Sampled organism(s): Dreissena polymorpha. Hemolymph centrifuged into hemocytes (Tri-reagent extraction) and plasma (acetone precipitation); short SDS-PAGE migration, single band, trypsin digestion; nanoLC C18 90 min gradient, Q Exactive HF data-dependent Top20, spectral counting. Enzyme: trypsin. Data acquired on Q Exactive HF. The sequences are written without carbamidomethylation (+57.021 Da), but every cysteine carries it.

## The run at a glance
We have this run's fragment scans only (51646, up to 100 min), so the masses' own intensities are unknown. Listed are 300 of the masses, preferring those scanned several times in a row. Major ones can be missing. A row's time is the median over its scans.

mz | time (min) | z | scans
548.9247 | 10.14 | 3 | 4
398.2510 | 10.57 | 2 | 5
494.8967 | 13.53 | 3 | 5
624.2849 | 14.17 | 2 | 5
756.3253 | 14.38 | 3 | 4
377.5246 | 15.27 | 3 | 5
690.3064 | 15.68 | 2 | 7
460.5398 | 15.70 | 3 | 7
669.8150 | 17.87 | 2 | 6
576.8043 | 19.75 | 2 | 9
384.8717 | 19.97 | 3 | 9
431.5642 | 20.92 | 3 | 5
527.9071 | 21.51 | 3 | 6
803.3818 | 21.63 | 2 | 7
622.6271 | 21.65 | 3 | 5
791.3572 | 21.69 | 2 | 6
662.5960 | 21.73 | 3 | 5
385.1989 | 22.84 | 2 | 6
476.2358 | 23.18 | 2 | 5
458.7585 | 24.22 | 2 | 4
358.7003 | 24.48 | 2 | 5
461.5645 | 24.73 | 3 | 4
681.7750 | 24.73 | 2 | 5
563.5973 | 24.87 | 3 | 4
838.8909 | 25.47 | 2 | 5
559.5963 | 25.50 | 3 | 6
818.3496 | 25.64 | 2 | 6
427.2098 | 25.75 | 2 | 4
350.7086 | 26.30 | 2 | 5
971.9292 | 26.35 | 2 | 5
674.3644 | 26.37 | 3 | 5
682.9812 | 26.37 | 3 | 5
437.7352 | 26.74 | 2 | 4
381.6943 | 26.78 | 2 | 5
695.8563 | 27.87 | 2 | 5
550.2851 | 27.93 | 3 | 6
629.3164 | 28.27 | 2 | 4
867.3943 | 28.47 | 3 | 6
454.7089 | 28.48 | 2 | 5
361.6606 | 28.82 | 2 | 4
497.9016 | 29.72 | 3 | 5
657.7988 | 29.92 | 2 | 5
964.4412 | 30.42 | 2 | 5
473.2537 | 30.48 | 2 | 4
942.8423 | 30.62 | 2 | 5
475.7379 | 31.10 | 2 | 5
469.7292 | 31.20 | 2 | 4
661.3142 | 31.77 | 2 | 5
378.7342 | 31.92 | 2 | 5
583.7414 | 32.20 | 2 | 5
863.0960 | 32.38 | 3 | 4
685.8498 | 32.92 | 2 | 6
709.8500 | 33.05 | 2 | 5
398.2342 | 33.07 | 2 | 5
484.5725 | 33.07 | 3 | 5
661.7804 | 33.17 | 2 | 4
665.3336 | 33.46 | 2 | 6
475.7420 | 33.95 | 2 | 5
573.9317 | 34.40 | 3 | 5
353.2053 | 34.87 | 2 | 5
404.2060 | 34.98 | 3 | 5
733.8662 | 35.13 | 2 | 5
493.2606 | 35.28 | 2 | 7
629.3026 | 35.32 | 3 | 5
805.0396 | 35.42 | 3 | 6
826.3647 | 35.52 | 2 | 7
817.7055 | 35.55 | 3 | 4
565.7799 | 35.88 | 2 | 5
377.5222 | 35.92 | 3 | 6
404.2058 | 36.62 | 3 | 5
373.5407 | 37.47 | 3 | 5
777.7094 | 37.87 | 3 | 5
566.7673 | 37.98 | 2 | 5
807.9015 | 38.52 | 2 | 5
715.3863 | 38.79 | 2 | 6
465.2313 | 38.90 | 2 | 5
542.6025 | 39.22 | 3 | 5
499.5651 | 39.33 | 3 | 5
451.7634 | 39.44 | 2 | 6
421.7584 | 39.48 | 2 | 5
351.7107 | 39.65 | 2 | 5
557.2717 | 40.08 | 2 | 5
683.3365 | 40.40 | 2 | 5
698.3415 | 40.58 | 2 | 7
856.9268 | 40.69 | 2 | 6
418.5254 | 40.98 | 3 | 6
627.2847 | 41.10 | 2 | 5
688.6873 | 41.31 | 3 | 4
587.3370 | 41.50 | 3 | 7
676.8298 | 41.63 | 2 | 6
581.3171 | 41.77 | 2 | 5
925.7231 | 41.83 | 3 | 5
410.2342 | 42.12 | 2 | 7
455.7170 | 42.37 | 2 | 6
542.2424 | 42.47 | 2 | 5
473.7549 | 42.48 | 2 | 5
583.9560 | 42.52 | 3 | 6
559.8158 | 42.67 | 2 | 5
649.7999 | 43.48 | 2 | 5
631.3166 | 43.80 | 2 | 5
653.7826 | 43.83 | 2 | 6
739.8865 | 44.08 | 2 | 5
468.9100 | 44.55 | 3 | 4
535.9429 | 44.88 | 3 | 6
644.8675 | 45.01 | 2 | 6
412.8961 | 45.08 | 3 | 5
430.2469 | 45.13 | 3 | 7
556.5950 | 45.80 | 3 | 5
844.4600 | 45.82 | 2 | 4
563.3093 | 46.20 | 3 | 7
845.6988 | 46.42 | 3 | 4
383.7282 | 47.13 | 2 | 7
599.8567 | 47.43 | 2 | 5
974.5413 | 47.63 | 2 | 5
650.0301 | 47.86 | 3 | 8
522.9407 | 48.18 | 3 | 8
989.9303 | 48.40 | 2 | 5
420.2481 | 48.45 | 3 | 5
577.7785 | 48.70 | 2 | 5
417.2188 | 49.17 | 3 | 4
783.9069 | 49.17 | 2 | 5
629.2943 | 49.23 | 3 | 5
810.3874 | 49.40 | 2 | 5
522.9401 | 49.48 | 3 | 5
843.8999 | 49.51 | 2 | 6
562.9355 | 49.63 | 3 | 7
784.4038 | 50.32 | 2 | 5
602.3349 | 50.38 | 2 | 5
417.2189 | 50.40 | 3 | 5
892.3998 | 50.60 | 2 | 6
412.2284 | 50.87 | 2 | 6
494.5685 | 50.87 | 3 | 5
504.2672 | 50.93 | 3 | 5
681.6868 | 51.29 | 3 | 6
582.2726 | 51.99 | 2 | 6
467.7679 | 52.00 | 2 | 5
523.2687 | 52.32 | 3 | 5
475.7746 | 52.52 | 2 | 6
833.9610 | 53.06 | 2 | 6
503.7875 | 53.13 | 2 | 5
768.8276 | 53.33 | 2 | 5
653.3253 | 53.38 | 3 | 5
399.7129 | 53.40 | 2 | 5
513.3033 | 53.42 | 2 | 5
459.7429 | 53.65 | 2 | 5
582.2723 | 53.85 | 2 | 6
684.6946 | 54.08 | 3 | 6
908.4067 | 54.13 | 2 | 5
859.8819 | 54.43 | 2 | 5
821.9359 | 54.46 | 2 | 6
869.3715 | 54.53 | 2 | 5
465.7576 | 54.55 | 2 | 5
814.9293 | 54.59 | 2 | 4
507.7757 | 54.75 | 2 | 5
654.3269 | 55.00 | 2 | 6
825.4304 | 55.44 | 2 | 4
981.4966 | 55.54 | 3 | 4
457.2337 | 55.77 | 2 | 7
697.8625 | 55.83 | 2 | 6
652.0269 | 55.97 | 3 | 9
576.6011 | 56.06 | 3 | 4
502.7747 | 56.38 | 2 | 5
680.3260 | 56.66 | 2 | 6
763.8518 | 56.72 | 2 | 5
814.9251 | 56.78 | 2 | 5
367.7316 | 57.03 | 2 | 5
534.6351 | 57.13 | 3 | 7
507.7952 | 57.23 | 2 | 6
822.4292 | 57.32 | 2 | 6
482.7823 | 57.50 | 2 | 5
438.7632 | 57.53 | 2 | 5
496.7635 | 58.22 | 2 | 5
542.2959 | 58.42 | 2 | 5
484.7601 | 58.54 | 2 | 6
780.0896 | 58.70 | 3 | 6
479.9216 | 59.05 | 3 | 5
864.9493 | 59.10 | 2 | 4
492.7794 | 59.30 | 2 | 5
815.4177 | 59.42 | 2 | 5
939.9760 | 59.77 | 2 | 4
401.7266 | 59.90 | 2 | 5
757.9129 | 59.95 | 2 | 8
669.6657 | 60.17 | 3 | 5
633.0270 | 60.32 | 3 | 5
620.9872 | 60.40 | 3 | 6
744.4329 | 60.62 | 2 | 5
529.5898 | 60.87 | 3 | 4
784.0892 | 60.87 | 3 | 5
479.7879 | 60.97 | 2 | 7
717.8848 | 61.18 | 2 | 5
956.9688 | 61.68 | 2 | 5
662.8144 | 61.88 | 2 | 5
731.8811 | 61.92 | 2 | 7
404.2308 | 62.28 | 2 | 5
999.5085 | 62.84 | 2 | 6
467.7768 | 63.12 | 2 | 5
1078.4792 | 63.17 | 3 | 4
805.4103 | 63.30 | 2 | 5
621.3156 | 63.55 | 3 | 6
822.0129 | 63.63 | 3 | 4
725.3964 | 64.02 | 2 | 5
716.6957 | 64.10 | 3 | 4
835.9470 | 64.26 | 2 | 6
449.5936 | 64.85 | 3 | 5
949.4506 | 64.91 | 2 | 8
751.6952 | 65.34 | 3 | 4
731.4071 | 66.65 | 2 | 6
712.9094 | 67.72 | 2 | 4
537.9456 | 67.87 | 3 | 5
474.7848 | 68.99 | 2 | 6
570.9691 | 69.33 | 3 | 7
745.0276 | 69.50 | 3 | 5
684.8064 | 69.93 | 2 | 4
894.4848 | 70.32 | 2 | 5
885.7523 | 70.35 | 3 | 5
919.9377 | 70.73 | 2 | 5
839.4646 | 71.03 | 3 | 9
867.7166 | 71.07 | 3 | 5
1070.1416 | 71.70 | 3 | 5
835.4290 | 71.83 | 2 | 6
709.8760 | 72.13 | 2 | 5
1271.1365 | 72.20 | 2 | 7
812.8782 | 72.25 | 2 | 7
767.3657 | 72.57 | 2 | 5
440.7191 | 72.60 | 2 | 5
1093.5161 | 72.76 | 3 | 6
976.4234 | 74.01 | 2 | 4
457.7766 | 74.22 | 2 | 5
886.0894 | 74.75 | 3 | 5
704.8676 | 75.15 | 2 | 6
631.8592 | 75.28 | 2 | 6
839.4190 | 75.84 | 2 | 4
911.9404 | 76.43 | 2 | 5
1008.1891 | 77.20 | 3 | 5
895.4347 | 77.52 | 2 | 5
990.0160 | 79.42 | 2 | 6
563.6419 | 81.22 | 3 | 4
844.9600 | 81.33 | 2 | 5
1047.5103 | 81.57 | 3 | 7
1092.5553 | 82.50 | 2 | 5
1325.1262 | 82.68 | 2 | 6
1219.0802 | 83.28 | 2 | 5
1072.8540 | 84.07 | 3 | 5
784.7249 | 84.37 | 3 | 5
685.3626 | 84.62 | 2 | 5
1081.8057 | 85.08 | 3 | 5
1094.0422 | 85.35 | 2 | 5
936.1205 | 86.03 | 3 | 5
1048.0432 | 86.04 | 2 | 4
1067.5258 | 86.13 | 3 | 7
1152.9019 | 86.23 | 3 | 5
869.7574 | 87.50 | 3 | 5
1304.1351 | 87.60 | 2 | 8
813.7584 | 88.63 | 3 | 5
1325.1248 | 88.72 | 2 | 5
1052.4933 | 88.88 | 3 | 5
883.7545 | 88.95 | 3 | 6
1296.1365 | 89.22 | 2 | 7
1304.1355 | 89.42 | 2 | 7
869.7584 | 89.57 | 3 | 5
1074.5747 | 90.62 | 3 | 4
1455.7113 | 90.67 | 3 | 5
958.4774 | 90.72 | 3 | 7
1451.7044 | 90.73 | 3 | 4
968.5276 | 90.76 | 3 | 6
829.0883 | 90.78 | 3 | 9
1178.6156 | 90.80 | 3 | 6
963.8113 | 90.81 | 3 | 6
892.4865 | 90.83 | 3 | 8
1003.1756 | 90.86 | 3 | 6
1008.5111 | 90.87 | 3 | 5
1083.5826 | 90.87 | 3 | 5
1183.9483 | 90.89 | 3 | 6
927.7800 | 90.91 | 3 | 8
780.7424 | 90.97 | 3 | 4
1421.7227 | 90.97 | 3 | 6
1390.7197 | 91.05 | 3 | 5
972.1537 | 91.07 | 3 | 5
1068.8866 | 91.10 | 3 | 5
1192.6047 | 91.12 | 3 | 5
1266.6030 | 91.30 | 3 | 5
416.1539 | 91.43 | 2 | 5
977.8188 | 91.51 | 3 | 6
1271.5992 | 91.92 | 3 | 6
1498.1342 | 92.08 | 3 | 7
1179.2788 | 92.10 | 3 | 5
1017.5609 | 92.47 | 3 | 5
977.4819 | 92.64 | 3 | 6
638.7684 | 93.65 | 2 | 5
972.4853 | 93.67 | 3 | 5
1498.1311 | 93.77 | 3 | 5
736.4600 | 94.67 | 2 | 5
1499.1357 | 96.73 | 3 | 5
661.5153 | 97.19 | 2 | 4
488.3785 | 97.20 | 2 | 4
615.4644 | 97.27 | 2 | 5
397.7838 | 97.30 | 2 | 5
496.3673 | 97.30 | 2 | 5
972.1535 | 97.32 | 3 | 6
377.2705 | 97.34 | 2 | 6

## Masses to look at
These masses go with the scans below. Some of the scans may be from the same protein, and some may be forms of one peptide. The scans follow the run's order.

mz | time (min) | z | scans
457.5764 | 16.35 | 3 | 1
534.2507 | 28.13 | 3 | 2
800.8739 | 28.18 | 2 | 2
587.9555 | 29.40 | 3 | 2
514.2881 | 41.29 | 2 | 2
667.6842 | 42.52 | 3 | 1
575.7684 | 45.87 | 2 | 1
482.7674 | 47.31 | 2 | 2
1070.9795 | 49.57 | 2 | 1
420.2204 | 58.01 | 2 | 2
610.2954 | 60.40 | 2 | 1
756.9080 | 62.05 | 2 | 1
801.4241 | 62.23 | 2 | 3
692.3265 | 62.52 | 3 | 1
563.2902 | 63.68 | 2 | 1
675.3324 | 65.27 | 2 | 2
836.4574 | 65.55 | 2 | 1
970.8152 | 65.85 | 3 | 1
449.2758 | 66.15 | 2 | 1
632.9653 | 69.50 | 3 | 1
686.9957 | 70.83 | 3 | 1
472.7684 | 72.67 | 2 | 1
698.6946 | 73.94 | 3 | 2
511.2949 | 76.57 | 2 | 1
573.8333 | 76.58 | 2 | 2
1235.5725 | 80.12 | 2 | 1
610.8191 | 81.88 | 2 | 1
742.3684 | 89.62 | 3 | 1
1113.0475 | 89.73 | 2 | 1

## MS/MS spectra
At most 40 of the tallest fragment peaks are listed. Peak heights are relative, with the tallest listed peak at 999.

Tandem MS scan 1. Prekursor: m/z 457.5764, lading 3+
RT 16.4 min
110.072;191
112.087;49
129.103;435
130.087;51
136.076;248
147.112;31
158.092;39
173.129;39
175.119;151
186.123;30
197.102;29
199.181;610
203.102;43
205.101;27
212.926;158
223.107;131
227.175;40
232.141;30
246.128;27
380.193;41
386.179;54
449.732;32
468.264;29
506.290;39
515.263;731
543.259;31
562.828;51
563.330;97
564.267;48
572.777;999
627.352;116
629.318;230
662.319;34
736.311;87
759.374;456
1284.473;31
Identified fragments: 175.12 = y1 +R; 232.14 = y2 +G; 662.32 = y6; 759.37 = y7 +P; 380.19 = y7^2; 515.26 = y10^2 +GGR; 572.78 = y11^2 +D; 629.32 = y12^2 +I; 227.18 = b2 +LI; 158.09 = y1-NH3; 449.73 = y8-NH3^2; 564.27 = y11-NH3^2; 199.18 = a2; 386.18 = internal DGGR; 112.09 = Imm-R-NH3
Leading candidate: LIDGGRPSQSQGR, probability 0.99

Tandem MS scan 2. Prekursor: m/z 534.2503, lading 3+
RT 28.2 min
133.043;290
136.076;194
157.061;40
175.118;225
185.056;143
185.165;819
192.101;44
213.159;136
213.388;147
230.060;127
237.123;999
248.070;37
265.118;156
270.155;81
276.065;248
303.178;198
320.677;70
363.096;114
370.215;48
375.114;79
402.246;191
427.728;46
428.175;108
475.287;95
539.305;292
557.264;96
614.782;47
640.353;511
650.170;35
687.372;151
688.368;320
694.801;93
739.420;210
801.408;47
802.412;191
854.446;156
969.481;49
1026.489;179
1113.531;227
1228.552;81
Identified fragments: 175.12 = y1 +R; 303.18 = y2 +Q; 402.25 = y3 +V; 539.31 = y4 +H; 270.16 = y4^2; 640.35 = y5 +T; 320.68 = y5^2; 739.42 = y6 +V; 370.22 = y6^2; 854.45 = y7 +D; 427.73 = y7^2; 969.48 = y8 +D; 1026.49 = y9 +G; 1113.53 = y10 +S; 557.26 = y10^2; 1228.55 = y11 +D; 614.78 = y11^2; 694.80 = y12^2 +C; 213.16 = b2 +VI; 185.17 = a2; 248.07 = internal CD-CO; 276.07 = internal CD; 363.10 = internal CDS; 375.11 = internal DSGD; 133.04 = Imm-C(cam)
Leading candidate: VICDSGDDVTHVQR, probability 0.99

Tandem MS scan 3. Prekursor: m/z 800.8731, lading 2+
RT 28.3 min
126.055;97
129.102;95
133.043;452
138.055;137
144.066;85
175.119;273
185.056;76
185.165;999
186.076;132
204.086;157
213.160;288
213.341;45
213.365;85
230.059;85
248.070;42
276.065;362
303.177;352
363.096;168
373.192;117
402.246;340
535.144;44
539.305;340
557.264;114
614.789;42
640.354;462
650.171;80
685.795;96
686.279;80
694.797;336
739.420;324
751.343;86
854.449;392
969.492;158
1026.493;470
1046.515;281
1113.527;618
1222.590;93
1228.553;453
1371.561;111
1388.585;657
The same neutral mass as scan 2, in a different charge state and at about the same time. The peaks in common include that scan's y5, y6, y7, y9, y10, y10^2, y11 and y12^2.
Identified fragments: 175.12 = y1 +R; 303.18 = y2 +Q; 402.25 = y3 +V; 539.31 = y4 +H; 640.35 = y5 +T; 739.42 = y6 +V; 854.45 = y7 +D; 1026.49 = y9 +GD; 1113.53 = y10 +S; 557.26 = y10^2; 1228.55 = y11 +D; 1388.59 = y12 +C; 694.80 = y12^2; 751.34 = y13^2 +I; 213.16 = b2 +VI; 373.19 = b3 +C; 1371.56 = y12-NH3; 685.80 = y12-H2O^2; 686.28 = y12-NH3^2; 185.17 = a2; 248.07 = internal CD-CO; 276.07 = internal CD; 363.10 = internal CDS; 133.04 = Imm-C(cam)
Leading candidate: VICDSGDDVTHVQR, probability 0.99

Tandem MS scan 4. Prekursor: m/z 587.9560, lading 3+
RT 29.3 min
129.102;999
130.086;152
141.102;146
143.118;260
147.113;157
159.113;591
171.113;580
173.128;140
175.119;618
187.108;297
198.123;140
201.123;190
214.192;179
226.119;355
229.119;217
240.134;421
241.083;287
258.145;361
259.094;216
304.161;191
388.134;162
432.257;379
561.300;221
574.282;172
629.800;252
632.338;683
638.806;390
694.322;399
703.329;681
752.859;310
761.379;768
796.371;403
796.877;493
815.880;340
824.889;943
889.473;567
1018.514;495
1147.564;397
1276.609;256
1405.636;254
Identified fragments: 147.11 = y1 +K; 889.47 = y8; 1018.51 = y9 +E; 1147.56 = y10 +E; 574.28 = y10^2; 1276.61 = y11 +E; 638.81 = y11^2; 1405.64 = y12 +Q(deam); 703.33 = y12^2; 129.10 = y1-H2O; 130.09 = y1-NH3; 258.15 = y2-H2O; 629.80 = y11-H2O^2; 694.32 = y12-H2O^2; 226.12 = b2-H2O; 388.13 = internal Q(deam)EE
Leading candidate: KDLQ(deam)EEELRASADEK, probability 0.85

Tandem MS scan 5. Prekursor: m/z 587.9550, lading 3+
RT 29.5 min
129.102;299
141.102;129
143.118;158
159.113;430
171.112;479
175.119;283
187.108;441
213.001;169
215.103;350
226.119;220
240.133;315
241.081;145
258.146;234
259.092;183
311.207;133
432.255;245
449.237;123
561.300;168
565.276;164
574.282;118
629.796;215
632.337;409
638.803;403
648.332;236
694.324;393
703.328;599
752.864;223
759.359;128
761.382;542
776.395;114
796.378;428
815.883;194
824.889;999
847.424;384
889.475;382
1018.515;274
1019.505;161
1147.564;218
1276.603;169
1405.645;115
Same precursor as scan 4 and at about the same time. Recurring here: scan 4's y8, y9, y10, y10^2, y11, y11^2, y12 and y12^2.
Identified fragments: 776.40 = y7; 889.48 = y8 +L; 1018.52 = y9 +E; 1147.56 = y10 +E; 574.28 = y10^2; 1276.60 = y11 +E; 638.80 = y11^2; 1405.65 = y12 +Q(deam); 703.33 = y12^2; 129.10 = y1-H2O; 258.15 = y2-H2O; 759.36 = y7-NH3; 565.28 = y10-H2O^2; 629.80 = y11-H2O^2; 694.32 = y12-H2O^2; 226.12 = b2-H2O
Leading candidate: KDLQ(deam)EEELRASADEK, probability 0.85

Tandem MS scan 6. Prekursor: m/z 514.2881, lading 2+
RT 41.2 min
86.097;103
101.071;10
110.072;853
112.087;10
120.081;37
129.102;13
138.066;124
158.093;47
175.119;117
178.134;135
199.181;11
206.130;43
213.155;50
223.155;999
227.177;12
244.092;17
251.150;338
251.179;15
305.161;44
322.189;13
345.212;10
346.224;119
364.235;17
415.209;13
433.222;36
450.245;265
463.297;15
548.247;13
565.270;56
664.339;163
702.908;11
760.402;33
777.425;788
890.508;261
Identified fragments: 175.12 = y1 +R; 322.19 = y2 +F; 450.25 = y3 +Q; 565.27 = y4 +D; 664.34 = y5 +V; 777.43 = y6 +L; 890.51 = y7 +I; 251.15 = b2 +HI; 364.24 = b3 +L; 463.30 = b4 +V; 158.09 = y1-NH3; 305.16 = y2-NH3; 433.22 = y3-NH3; 548.25 = y4-NH3; 760.40 = y6-NH3; 346.22 = b3-H2O; 223.16 = a2; 199.18 = internal IL-CO; 227.18 = internal IL; 244.09 = internal DQ; 86.10 = Imm-L/I; 101.07 = Imm-Q; 110.07 = Imm-H; 112.09 = Imm-R-NH3; 120.08 = Imm-F
Leading candidate: HILVDQFR, probability 0.99

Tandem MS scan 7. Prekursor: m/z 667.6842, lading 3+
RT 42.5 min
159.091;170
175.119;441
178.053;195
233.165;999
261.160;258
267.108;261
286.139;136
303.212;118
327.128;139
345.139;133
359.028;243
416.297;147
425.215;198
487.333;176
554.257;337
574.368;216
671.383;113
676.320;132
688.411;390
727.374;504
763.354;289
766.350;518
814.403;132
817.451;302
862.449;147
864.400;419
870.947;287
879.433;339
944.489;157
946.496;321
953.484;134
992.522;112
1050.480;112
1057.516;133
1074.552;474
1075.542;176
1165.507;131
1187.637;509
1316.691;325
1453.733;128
Identified fragments: 175.12 = y1 +R; 303.21 = y2 +K; 416.30 = y3 +I; 487.33 = y4 +A; 574.37 = y5 +S; 688.41 = y6 +N; 817.45 = y7 +E; 946.50 = y8 +E; 1074.55 = y9 +Q; 1187.64 = y10 +I; 1316.69 = y11 +E; 1453.73 = y12 +H; 727.37 = y12^2; 870.95 = y15^2 +STV; 944.49 = y16^2 +F; 261.16 = b2 +LF; 814.40 = b7; 671.38 = y6-NH3; 1057.52 = y9-NH3; 233.17 = a2; 267.11 = internal HE; 425.22 = internal STVH
Leading candidate: LFSTVHEIQEENSAIKR, probability 0.99

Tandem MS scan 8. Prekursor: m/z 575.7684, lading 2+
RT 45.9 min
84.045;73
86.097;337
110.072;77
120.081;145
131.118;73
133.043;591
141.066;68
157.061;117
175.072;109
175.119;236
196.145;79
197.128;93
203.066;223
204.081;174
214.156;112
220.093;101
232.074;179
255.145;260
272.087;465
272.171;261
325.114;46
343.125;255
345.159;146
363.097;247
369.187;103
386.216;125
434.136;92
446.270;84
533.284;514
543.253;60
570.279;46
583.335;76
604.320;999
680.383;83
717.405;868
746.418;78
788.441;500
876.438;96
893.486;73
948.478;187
Identified fragments: 175.12 = y1 +R; 272.17 = y2 +P; 386.22 = y3 +N; 533.28 = y4 +F; 604.32 = y5 +A; 717.41 = y6 +L; 788.44 = y7 +A; 948.48 = y8 +C; 203.07 = b2 +SD; 363.10 = b3 +C; 434.14 = b4 +A; 255.15 = y2-NH3; 369.19 = y3-NH3; 175.07 = a2; 204.08 = internal CA-CO; 232.07 = internal CA; 345.16 = internal CAL; 86.10 = Imm-L/I; 120.08 = Imm-F; 133.04 = Imm-C(cam)
Leading candidate: SDCALAFNPR, probability 0.99

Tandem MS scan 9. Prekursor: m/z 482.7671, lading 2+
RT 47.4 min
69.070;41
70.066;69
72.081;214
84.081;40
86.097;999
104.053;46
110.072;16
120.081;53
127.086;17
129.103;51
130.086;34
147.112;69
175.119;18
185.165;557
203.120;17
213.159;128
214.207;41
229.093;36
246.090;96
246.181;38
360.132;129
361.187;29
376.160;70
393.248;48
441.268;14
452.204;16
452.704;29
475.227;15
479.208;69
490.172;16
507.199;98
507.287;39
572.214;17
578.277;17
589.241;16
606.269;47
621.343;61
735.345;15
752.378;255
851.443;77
Identified fragments: 147.11 = y1 +K; 246.18 = y2 +V; 393.25 = y3 +F; 507.29 = y4 +N; 752.38 = y6 +MN; 851.44 = y7 +V; 213.16 = b2 +IV; 129.10 = y1-H2O; 130.09 = y1-NH3; 735.35 = y6-NH3; 185.17 = a2; 229.09 = internal NN; 246.09 = internal MN; 360.13 = internal MNN; 361.19 = internal NFV; 376.16 = internal NNF; 475.23 = internal NNFV; 507.20 = internal MNNF; 72.08 = Imm-V; 84.08 = Imm-K-NH3; 86.10 = Imm-L/I; 104.05 = Imm-M; 120.08 = Imm-F
Leading candidate: IVMNNFVK, probability 0.99

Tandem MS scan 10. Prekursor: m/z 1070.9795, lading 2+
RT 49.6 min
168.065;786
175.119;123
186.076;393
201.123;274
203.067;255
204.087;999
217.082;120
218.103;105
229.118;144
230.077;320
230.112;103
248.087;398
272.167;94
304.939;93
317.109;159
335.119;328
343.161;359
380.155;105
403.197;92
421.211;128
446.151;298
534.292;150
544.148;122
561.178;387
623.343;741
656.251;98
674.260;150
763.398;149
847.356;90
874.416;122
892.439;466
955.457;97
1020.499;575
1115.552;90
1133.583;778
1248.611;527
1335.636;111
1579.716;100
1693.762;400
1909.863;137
Identified fragments: 248.09 = y2 +DN; 335.12 = y3 +S; 421.21 = b3 +KYE; 534.29 = b4 +L; 763.40 = b6 +TQ; 892.44 = b7 +E; 1020.50 = b8 +Q; 1133.58 = b9 +I; 1248.61 = b10 +D; 1335.64 = b11 +S; 1693.76 = b14 +END; 230.08 = y2-H2O; 317.11 = y3-H2O; 403.20 = b3-H2O; 201.12 = internal IS; 203.07 = internal DS; 217.08 = internal SE; 229.12 = internal ID; 230.11 = internal TQ; 343.16 = internal NDI; 446.15 = internal DSEN
Leading candidate: KYELTQEQIDSENDISDN, probability 0.99

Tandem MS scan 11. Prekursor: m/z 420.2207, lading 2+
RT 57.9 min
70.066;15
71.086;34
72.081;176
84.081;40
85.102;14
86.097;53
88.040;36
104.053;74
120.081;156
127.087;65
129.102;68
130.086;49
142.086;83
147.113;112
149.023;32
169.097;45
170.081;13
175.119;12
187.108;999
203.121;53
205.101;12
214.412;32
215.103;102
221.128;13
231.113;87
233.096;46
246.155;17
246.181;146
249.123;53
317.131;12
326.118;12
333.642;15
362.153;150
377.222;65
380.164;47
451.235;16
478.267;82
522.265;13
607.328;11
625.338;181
Identified fragments: 147.11 = y1 +K; 246.18 = y2 +V; 377.22 = y3 +M; 478.27 = y4 +T; 625.34 = y5 +F; 215.10 = b2 +DV; 129.10 = y1-H2O; 130.09 = y1-NH3; 607.33 = y5-H2O; 88.04 = a1; 187.11 = a2; 205.10 = internal TM-CO; 221.13 = internal FT-CO; 231.11 = internal FT-H2O; 233.10 = internal TM; 249.12 = internal FT; 362.15 = internal FTM-H2O; 380.16 = internal FTM; 72.08 = Imm-V; 84.08 = Imm-K-NH3; 104.05 = Imm-M; 120.08 = Imm-F
Leading candidate: DVFTMVK, probability 0.99

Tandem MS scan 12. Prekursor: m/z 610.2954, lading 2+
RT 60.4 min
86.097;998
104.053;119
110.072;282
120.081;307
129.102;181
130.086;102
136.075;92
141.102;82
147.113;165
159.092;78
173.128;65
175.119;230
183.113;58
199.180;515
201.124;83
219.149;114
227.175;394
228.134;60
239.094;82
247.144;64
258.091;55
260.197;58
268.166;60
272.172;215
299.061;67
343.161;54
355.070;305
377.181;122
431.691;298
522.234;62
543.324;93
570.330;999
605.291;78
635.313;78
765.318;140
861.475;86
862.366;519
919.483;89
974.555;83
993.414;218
Identified fragments: 175.12 = y1 +R; 377.18 = y3 +SD; 605.29 = y5 +LD; 765.32 = y6 +C; 862.37 = y7 +P; 431.69 = y7^2; 993.41 = y8 +M; 227.18 = b2 +LI; 199.18 = a2; 258.09 = internal PC; 86.10 = Imm-L/I; 104.05 = Imm-M
Leading candidate: LIMPCLDSDR, probability 0.99

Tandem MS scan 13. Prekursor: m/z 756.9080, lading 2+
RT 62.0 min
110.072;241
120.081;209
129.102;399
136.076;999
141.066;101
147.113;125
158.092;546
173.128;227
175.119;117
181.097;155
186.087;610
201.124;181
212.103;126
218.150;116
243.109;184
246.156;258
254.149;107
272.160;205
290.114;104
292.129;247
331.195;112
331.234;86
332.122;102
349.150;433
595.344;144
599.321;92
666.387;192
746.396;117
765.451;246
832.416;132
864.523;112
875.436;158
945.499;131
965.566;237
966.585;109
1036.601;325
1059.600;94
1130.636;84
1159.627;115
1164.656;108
Identified fragments: 147.11 = y1 +K; 218.15 = y2 +A; 331.23 = y3 +L; 595.34 = y5 +YT; 666.39 = y6 +A; 765.45 = y7 +V; 864.52 = y8 +V; 965.57 = y9 +T; 1036.60 = y10 +A; 1164.66 = y11 +Q; 186.09 = b2 +NA; 349.15 = b3 +Y; 129.10 = y1-H2O; 201.12 = y2-NH3; 332.12 = b3-NH3; 158.09 = a2; 254.15 = internal ATV-H2O; 272.16 = internal ATV; 292.13 = internal YQ; 136.08 = Imm-Y
Leading candidate: NAYQATVVAYTLAK, probability 0.99

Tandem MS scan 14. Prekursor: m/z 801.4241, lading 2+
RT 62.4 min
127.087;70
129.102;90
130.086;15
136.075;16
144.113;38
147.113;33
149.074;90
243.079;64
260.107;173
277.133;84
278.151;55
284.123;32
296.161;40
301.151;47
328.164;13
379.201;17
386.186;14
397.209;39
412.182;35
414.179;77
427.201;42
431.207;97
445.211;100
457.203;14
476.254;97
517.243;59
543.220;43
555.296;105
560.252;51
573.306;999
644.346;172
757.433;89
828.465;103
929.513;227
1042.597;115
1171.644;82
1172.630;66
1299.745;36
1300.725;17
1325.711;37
Identified fragments: no ion series assigned
Leading candidate: unidentified

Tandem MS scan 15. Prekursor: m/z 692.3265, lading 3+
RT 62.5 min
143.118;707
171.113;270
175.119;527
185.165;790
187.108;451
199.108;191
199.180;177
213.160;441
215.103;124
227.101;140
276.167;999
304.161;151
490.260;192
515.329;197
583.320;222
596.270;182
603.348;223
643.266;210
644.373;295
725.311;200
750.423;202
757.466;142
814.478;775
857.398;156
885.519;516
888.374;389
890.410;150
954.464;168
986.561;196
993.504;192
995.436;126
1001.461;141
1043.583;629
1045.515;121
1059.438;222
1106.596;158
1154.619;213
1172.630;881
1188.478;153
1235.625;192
Identified fragments: no ion series assigned
Leading candidate: not identified

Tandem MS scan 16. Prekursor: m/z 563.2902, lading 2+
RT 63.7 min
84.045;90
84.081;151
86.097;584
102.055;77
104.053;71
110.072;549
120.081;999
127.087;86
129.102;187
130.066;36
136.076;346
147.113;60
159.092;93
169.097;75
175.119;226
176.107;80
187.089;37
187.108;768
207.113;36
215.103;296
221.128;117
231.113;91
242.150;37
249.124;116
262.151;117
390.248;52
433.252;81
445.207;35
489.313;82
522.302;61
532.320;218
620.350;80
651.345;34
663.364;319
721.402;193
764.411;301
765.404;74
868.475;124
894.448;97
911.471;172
Against scan 11, this peptide measures about 286.14 Da heavier. Shared peaks include scan 11's b2. Moved by the same mass: that scan's y1 to 433.25 (y3 here), y2 to 532.32 (y4 here), y3 to 663.36 (y5 here), y4 to 764.41 (y6 here), y5 to 911.47 (y7 here).
Identified fragments: 175.12 = y1 +R; 262.15 = y2 +S; 433.25 = y3 +K(carb); 532.32 = y4 +V; 663.36 = y5 +M; 764.41 = y6 +T; 911.47 = y7 +F; 215.10 = b2 +DV; 894.45 = y7-NH3; 445.21 = b4-H2O; 187.11 = a2; 221.13 = internal FT-CO; 231.11 = internal FT-H2O; 249.12 = internal FT; 104.05 = Imm-M; 120.08 = Imm-F
Leading candidate: DVFTMVK(carb)SR, probability 0.90

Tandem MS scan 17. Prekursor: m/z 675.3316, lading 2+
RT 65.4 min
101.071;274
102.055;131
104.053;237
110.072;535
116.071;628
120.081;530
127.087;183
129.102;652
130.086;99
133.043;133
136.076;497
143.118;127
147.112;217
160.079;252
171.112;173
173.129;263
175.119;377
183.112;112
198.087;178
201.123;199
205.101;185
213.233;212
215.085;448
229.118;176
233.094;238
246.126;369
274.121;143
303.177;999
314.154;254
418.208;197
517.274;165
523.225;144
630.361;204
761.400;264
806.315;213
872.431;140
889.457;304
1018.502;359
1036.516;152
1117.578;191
Identified fragments: 175.12 = y1 +R; 303.18 = y2 +Q; 418.21 = y3 +D; 517.27 = y4 +V; 630.36 = y5 +L; 761.40 = y6 +M; 889.46 = y7 +Q; 1018.50 = y8 +E; 1117.58 = y9 +V; 233.09 = b2 +MT; 872.43 = y7-NH3; 215.09 = b2-H2O; 314.15 = b3-H2O; 205.10 = a2; 173.13 = internal TV-CO; 183.11 = internal TV-H2O; 201.12 = internal TV; 229.12 = internal VE; 101.07 = Imm-Q; 102.06 = Imm-E; 104.05 = Imm-M
Leading candidate: MTVEQMLVDQR, probability 0.99

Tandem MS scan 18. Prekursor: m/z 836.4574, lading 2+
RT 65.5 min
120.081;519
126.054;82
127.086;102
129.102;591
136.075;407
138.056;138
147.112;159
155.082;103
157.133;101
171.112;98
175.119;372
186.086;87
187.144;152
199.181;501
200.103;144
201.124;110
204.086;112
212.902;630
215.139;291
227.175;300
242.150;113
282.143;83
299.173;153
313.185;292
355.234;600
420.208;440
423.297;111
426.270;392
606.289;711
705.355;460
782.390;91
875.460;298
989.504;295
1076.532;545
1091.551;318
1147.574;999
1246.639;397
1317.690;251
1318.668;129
Identified fragments: 147.11 = y1 +K; 420.21 = y4 +SGE; 606.29 = y5 +W; 705.36 = y6 +V; 875.46 = y8 +GI; 989.50 = y9 +N; 1076.53 = y10 +S; 1147.57 = y11 +A; 1246.64 = y12 +V; 227.18 = b2 +LL; 355.23 = b3 +Q; 426.27 = b4 +A; 129.10 = y1-H2O; 199.18 = a2; 171.11 = internal AV; 200.10 = internal QA; 242.15 = internal LQ; 299.17 = internal QAV; 313.19 = internal LQA
Leading candidate: LLQAVASNGIVWSGEK, probability 0.99

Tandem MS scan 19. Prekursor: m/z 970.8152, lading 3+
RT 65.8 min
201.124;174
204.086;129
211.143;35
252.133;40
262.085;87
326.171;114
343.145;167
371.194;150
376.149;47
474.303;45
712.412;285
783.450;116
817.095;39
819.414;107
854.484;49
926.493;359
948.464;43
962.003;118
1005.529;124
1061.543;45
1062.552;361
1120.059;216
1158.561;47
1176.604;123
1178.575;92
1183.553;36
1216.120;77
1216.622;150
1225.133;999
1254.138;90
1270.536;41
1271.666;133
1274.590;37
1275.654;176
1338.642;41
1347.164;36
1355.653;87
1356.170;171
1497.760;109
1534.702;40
Identified fragments: 819.41 = y7; 948.46 = y8 +E; 1061.54 = y9 +L; 1271.67 = y11 +PI; 1497.76 = y13 +PE; 926.49 = y16^2 +PTR; 962.00 = y17^2 +A; 1005.53 = y18^2 +S; 1062.55 = y19^2 +N; 1120.06 = y20^2 +D; 1176.60 = y21^2 +L; 1225.13 = y22^2 +P; 1275.65 = y23^2 +T; 1355.65 = y24^2 +C; 201.12 = b2 +VT; 1216.12 = y22-H2O^2; 1216.62 = y22-NH3^2; 1347.16 = y24-NH3^2; 343.15 = b3-H2O; 211.14 = internal PL; 262.09 = internal TC; 326.17 = internal PLD
Leading candidate: VTCTPLDNSAPTRPEPILECSNGLLR, probability 0.90

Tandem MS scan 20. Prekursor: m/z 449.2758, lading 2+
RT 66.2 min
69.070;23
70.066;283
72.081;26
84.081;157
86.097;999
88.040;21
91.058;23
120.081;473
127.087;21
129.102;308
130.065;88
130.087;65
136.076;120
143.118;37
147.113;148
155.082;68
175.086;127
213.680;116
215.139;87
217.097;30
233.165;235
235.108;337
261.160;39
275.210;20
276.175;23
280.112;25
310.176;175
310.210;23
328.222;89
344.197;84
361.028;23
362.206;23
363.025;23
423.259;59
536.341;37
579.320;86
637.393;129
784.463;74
Identified fragments: 147.11 = y1 +K; 310.18 = y2 +Y; 423.26 = y3 +L; 536.34 = y4 +L; 637.39 = y5 +T; 784.46 = y6 +F; 261.16 = b2 +IF; 362.21 = b3 +T; 129.10 = y1-H2O; 130.09 = y1-NH3; 344.20 = b3-H2O; 233.17 = a2; 215.14 = internal TL; 310.21 = internal TLL-H2O; 328.22 = internal TLL; 84.08 = Imm-K-NH3; 86.10 = Imm-L/I; 120.08 = Imm-F; 136.08 = Imm-Y
Leading candidate: IFTLLYK, probability 0.98

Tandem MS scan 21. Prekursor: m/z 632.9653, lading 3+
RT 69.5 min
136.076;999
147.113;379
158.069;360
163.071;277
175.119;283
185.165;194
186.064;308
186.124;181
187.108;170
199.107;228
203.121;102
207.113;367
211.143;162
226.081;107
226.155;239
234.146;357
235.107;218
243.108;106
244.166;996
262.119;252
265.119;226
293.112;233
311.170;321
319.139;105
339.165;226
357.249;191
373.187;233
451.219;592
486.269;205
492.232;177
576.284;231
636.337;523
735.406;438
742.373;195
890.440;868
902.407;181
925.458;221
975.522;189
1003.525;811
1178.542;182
Identified fragments: 147.11 = y1 +K; 234.15 = y2 +S; 492.23 = y4 +EE; 742.37 = y6 +HL; 902.41 = y7 +C; 1178.54 = y9 +YL; 243.11 = b2 +QN; 226.08 = b2-NH3; 339.17 = b3-NH3; 136.08 = Imm-Y
Leading candidate: QNIAYEYLCHLEESK, probability 0.99

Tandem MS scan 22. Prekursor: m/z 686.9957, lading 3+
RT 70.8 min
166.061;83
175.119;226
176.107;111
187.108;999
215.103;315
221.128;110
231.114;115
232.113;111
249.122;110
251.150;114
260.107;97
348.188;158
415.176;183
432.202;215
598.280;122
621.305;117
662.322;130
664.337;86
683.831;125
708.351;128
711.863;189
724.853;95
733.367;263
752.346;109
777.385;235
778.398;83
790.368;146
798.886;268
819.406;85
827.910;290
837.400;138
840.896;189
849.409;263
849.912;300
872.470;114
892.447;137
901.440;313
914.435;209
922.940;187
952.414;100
Identified fragments: 175.12 = y1 +R; 432.20 = y3 +PC; 708.35 = y5 +YL; 837.40 = y6 +E; 952.41 = y7 +D; 598.28 = y9^2 +SR; 683.83 = y10^2 +K(carb); 733.37 = y11^2 +V; 798.89 = y12^2 +M; 849.41 = y13^2 +T; 922.94 = y14^2 +F; 215.10 = b2 +DV; 415.18 = y3-NH3; 724.85 = y11-NH3^2; 790.37 = y12-NH3^2; 840.90 = y13-NH3^2; 914.44 = y14-NH3^2; 187.11 = a2; 221.13 = internal FT-CO; 231.11 = internal MV; 249.12 = internal FT; 849.91 = y13^2 iso1
Leading candidate: DVFTMVK(carb)SRDEYLPCR, probability 0.90

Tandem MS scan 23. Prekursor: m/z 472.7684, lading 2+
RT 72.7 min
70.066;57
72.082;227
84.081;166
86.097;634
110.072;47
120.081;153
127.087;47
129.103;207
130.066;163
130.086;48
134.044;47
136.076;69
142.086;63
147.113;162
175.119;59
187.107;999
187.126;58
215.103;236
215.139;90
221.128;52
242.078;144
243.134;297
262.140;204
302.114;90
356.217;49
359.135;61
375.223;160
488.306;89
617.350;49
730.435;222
Identified fragments: 147.11 = y1 +K; 262.14 = y2 +D; 375.22 = y3 +L; 488.31 = y4 +I; 617.35 = y5 +E; 730.44 = y6 +L; 215.10 = b2 +DV; 129.10 = y1-H2O; 130.09 = y1-NH3; 187.11 = a2; 215.14 = internal LE-CO; 243.13 = internal LE; 356.22 = internal LEI; 72.08 = Imm-V; 84.08 = Imm-K-NH3; 86.10 = Imm-L/I
Leading candidate: DVLEILDK, probability 0.99

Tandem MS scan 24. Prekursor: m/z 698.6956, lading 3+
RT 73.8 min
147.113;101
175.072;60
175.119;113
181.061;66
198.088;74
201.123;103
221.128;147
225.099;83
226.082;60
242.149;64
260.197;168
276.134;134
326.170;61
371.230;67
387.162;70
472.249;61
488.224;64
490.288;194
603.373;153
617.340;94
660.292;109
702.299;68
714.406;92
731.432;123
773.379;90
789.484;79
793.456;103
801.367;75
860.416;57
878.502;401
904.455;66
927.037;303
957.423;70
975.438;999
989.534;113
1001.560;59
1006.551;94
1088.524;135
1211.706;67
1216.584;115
Identified fragments: 147.11 = y1 +K; 260.20 = y2 +I; 490.29 = y4 +TE; 603.37 = y5 +I; 731.43 = y6 +Q; 878.50 = y7 +F; 1006.55 = y8 +Q; 175.07 = b2 +SS; 660.29 = b6; 773.38 = b7 +I; 860.42 = b8 +S; 975.44 = b9 +D; 488.22 = b9^2; 1088.52 = b10 +I; 1216.58 = b11 +Q; 371.23 = y3-H2O; 714.41 = y6-NH3; 989.53 = y8-NH3; 957.42 = b9-H2O; 201.12 = internal IS; 242.15 = internal IQ; 276.13 = internal QF; 387.16 = internal DRD; 472.25 = internal RDIS
Leading candidate: SSVDRDISDIQFQITEIK, probability 0.99

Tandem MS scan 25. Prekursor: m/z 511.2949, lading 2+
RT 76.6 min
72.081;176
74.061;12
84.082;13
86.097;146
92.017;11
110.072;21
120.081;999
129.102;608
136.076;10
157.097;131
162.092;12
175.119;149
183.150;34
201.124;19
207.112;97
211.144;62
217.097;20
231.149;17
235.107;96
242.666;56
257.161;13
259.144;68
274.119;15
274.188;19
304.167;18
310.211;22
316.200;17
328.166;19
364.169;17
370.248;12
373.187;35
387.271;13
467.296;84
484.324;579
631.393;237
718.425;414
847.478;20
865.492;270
Identified fragments: 175.12 = y1 +R; 274.19 = y2 +V; 387.27 = y3 +L; 484.32 = y4 +P; 242.67 = y4^2; 631.39 = y5 +F; 316.20 = y5^2; 718.43 = y6 +S; 865.49 = y7 +F; 157.10 = b2 +GV; 304.17 = b3 +F; 847.48 = b8; 257.16 = y2-NH3; 370.25 = y3-NH3; 467.30 = y4-NH3; 373.19 = b4-H2O; 129.10 = a2; 183.15 = internal PL-CO; 207.11 = internal FS-CO; 211.14 = internal PL; 217.10 = internal FS-H2O; 235.11 = internal FS; 310.21 = internal PLV; 72.08 = Imm-V; 86.10 = Imm-L/I; 120.08 = Imm-F
Leading candidate: GVFSFPLVR, probability 0.99

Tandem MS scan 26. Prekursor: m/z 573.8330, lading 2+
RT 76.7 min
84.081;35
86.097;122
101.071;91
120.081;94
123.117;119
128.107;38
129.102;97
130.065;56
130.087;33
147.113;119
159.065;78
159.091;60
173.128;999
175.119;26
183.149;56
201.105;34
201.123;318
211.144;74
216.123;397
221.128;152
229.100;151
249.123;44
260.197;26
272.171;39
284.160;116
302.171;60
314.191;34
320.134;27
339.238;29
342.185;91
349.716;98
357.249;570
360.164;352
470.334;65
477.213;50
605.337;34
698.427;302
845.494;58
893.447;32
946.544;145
Identified fragments: no ion series assigned
Leading candidate: no confident match

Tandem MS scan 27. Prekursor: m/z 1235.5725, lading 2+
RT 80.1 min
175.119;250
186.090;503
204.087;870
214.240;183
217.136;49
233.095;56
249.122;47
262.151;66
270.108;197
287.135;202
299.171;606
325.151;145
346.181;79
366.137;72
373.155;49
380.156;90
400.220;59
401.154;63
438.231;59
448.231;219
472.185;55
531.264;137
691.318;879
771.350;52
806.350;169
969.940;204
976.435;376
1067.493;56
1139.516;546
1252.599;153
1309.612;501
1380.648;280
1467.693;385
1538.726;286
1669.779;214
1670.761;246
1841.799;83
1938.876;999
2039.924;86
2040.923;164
Identified fragments: 175.12 = y1 +R; 262.15 = y2 +S; 448.23 = y3 +W; 691.32 = y6 +GGE; 806.35 = y7 +D; 976.44 = y9 +GL; 1139.52 = y10 +Y; 1252.60 = y11 +I; 1309.61 = y12 +G; 1380.65 = y13 +A; 1467.69 = y14 +S; 1538.73 = y15 +A; 1669.78 = y16 +M; 1841.80 = y18 +GD; 1938.88 = y19 +P; 969.94 = y19^2; 2039.92 = y20 +T; 186.09 = b2 +GQ; 299.17 = b3 +L; 531.26 = b5 +MT; 233.10 = internal MT; 270.11 = internal PGD; 287.14 = internal ASAG; 346.18 = internal LMT; 472.19 = internal PGDMA; 2040.92 = y20 iso1
Leading candidate: GQLMTPGDMASAGIYGLDGGEWSR isolated at M+1, probability 0.90

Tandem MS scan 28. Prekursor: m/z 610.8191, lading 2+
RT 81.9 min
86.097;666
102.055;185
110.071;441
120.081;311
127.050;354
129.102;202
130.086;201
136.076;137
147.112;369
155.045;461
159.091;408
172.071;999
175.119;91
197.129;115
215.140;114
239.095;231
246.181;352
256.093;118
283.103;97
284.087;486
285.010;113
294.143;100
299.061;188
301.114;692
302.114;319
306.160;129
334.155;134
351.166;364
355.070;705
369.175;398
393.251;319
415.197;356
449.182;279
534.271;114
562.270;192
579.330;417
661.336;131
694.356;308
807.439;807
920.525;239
Identified fragments: 147.11 = y1 +K; 246.18 = y2 +V; 393.25 = y3 +F; 579.33 = y4 +W; 694.36 = y5 +D; 807.44 = y6 +L; 920.53 = y7 +I; 172.07 = b2 +GN; 301.11 = b3 +E; 129.10 = y1-H2O; 130.09 = y1-NH3; 155.05 = b2-NH3; 283.10 = b3-H2O; 284.09 = b3-NH3; 302.11 = internal DW; 306.16 = internal WF-CO; 334.16 = internal WF; 415.20 = internal LDW; 449.18 = internal DWF; 562.27 = internal LDWF; 86.10 = Imm-L/I; 102.06 = Imm-E; 120.08 = Imm-F; 159.09 = Imm-W
Leading candidate: GNEILDWFVK, probability 0.99

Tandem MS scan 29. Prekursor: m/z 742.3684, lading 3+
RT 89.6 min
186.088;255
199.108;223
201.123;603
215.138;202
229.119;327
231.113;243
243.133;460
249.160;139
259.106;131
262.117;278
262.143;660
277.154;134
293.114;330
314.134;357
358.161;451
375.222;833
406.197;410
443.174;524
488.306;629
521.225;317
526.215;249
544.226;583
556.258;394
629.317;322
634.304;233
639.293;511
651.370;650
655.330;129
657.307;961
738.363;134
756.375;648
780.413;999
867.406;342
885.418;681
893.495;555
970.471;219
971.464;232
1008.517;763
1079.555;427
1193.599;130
Identified fragments: 375.22 = y3 +LDK; 488.31 = y4 +I; 651.37 = y5 +Y; 780.41 = y6 +E; 893.50 = y7 +I; 1008.52 = y8 +D; 1079.56 = y9 +A; 1193.60 = y10 +N; 199.11 = b2 +TP; 544.23 = b5 +TDE; 657.31 = b6 +L; 756.38 = b7 +V; 885.42 = b8 +E; 526.22 = b5-H2O; 639.29 = b6-H2O; 738.36 = b7-H2O; 867.41 = b8-H2O; 186.09 = internal NA; 201.12 = internal VE-CO; 215.14 = internal EL-CO; 229.12 = internal VE; 243.13 = internal EL; 249.16 = internal YI-CO; 262.12 = internal FN; 277.15 = internal YI; 293.11 = internal EY; 314.13 = internal PTD; 358.16 = internal DEL; 406.20 = internal IEY; 443.17 = internal PTDE; 521.23 = internal DIEY; 556.26 = internal PTDEL; 655.33 = internal PTDELV
Leading candidate: TPTDELVEFNADIEYILDK, probability 0.99

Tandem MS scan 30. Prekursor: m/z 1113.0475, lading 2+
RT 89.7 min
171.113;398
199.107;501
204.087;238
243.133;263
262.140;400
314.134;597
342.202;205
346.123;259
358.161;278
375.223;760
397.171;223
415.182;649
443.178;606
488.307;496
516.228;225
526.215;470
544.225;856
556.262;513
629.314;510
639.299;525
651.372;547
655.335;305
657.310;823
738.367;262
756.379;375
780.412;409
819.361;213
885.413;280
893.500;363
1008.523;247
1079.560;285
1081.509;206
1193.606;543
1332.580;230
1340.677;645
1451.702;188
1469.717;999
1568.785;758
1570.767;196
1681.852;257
Same neutral mass as scan 29, at another charge and at about the same time. Recurring here: that scan's y3, y4, y5, y6, y7, y8, y9 and y10.
Identified fragments: 262.14 = y2 +DK; 375.22 = y3 +L; 488.31 = y4 +I; 651.37 = y5 +Y; 780.41 = y6 +E; 893.50 = y7 +I; 1008.52 = y8 +D; 1079.56 = y9 +A; 1193.61 = y10 +N; 1340.68 = y11 +F; 1469.72 = y12 +E; 1568.79 = y13 +V; 1681.85 = y14 +L; 199.11 = b2 +TP; 415.18 = b4 +TD; 544.23 = b5 +E; 657.31 = b6 +L; 756.38 = b7 +V; 885.41 = b8 +E; 1451.70 = y12-H2O; 397.17 = b4-H2O; 526.22 = b5-H2O; 639.30 = b6-H2O; 738.37 = b7-H2O; 171.11 = a2; 516.23 = a5; 629.31 = a6; 243.13 = internal EL; 314.13 = internal PTD; 342.20 = internal ELV; 346.12 = internal TDE; 358.16 = internal DEL; 443.18 = internal PTDE; 556.26 = internal PTDEL
Leading candidate: TPTDELVEFNADIEYILDK, probability 0.99

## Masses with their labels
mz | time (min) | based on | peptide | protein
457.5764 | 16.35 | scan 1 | LIDGGRPSQSQGR | Uncharacterized protein (A0A9D4FJC1)
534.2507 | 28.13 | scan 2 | VICDSGDDVTHVQR | Peroxidasin (A0A9D4CW58)
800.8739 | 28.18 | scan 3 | VICDSGDDVTHVQR | Peroxidasin (A0A9D4CW58)
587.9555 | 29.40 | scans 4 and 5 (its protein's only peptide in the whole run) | KDLQ(deam)EEELRASADEK | Mitochondria-eating protein C-terminal domain-containing protein (A0A9D4H8X0) (rests on one peptide)
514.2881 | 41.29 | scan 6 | HILVDQFR | Peroxidasin (A0A9D4CW58)
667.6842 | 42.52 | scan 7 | LFSTVHEIQEENSAIKR | Uncharacterized protein (A0A9D4HL40)
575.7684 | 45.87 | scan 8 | SDCALAFNPR | Galectin (A0A9D4H5P5)
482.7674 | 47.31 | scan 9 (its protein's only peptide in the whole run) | IVMNNFVK | NTR domain-containing protein (A0A9D4DT03) (rests on one peptide)
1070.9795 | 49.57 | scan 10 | KYELTQEQIDSENDISDN | Peptidyl-prolyl cis-trans isomerase (A0A9D4KH20)
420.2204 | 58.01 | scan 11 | DVFTMVK | Peroxidasin (A0A9D4CW58)
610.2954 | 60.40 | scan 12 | LIMPCLDSDR | Methanethiol oxidase (A0A9D4GA85)
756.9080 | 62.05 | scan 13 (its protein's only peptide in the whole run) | NAYQATVVAYTLAK | Uncharacterized protein (A0A9D4EC12) (rests on one peptide)
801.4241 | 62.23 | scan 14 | unlabelled | -
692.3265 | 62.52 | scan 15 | unlabelled | -
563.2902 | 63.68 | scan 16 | DVFTMVK(carb)SR | Peroxidasin (A0A9D4CW58)
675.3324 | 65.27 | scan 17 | MTVEQMLVDQR | Uncharacterized protein (A0A9D4HL40)
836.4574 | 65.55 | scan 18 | LLQAVASNGIVWSGEK | VWFD domain-containing protein (A0A9D4HU52)
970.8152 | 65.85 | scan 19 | VTCTPLDNSAPTRPEPILECSNGLLR | Uncharacterized protein (A0A9D4FJC1)
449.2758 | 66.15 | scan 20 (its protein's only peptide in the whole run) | IFTLLYK | TLDc domain-containing protein (A0A9D4JNY0) (rests on one peptide)
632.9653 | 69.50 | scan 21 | QNIAYEYLCHLEESK | Ras GTPase-activating-like protein IQGAP1 (A0A9D4K591)
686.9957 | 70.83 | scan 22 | DVFTMVK(carb)SRDEYLPCR | Peroxidasin (A0A9D4CW58)
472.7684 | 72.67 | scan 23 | DVLEILDK | 14-3-3 protein epsilon (A0A9D4NB14)
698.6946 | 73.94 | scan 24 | SSVDRDISDIQFQITEIK | Uncharacterized protein (A0A9D4HL40)
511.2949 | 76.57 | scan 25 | GVFSFPLVR | Granulins domain-containing protein (A0A9D4C4F7)
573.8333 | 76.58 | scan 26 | unlabelled | -
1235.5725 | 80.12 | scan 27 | GQLMTPGDMASAGIYGLDGGEWSR isolated at M+1 | Profilin (A0A9D4H676)
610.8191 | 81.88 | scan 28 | GNEILDWFVK | Granulins domain-containing protein (A0A9D4C4F7)
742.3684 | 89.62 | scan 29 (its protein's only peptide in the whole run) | TPTDELVEFNADIEYILDK | Uncharacterized protein (A0A9D4K0K3) (rests on one peptide)
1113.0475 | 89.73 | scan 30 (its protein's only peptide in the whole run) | TPTDELVEFNADIEYILDK | Uncharacterized protein (A0A9D4K0K3) (rests on one peptide)

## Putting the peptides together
- Scans 1 and 19: 2 peptides of Uncharacterized protein (DPMN_153426, A0A9D4FJC1). These scans cover residues 36-48 and 273-298 of its 671 residues.
- Scans 2, 3, 6, 11, 16 and 22: 5 peptides of Peroxidasin (DPMN_039541, A0A9D4CW58). These scans cover residues 780-787 and 819-848 of its 1017 residues.
- Scans 7, 17 and 24: 3 peptides of Uncharacterized protein (DPMN_063415, A0A9D4HL40). These scans cover residues 40-68 and 112-128 of its 260 residues.
- Scans 25 and 28: 2 peptides of Granulins domain-containing protein (DPMN_059675, A0A9D4C4F7). These scans cover residues 277-286 and 1982-1990 of its 2107 residues.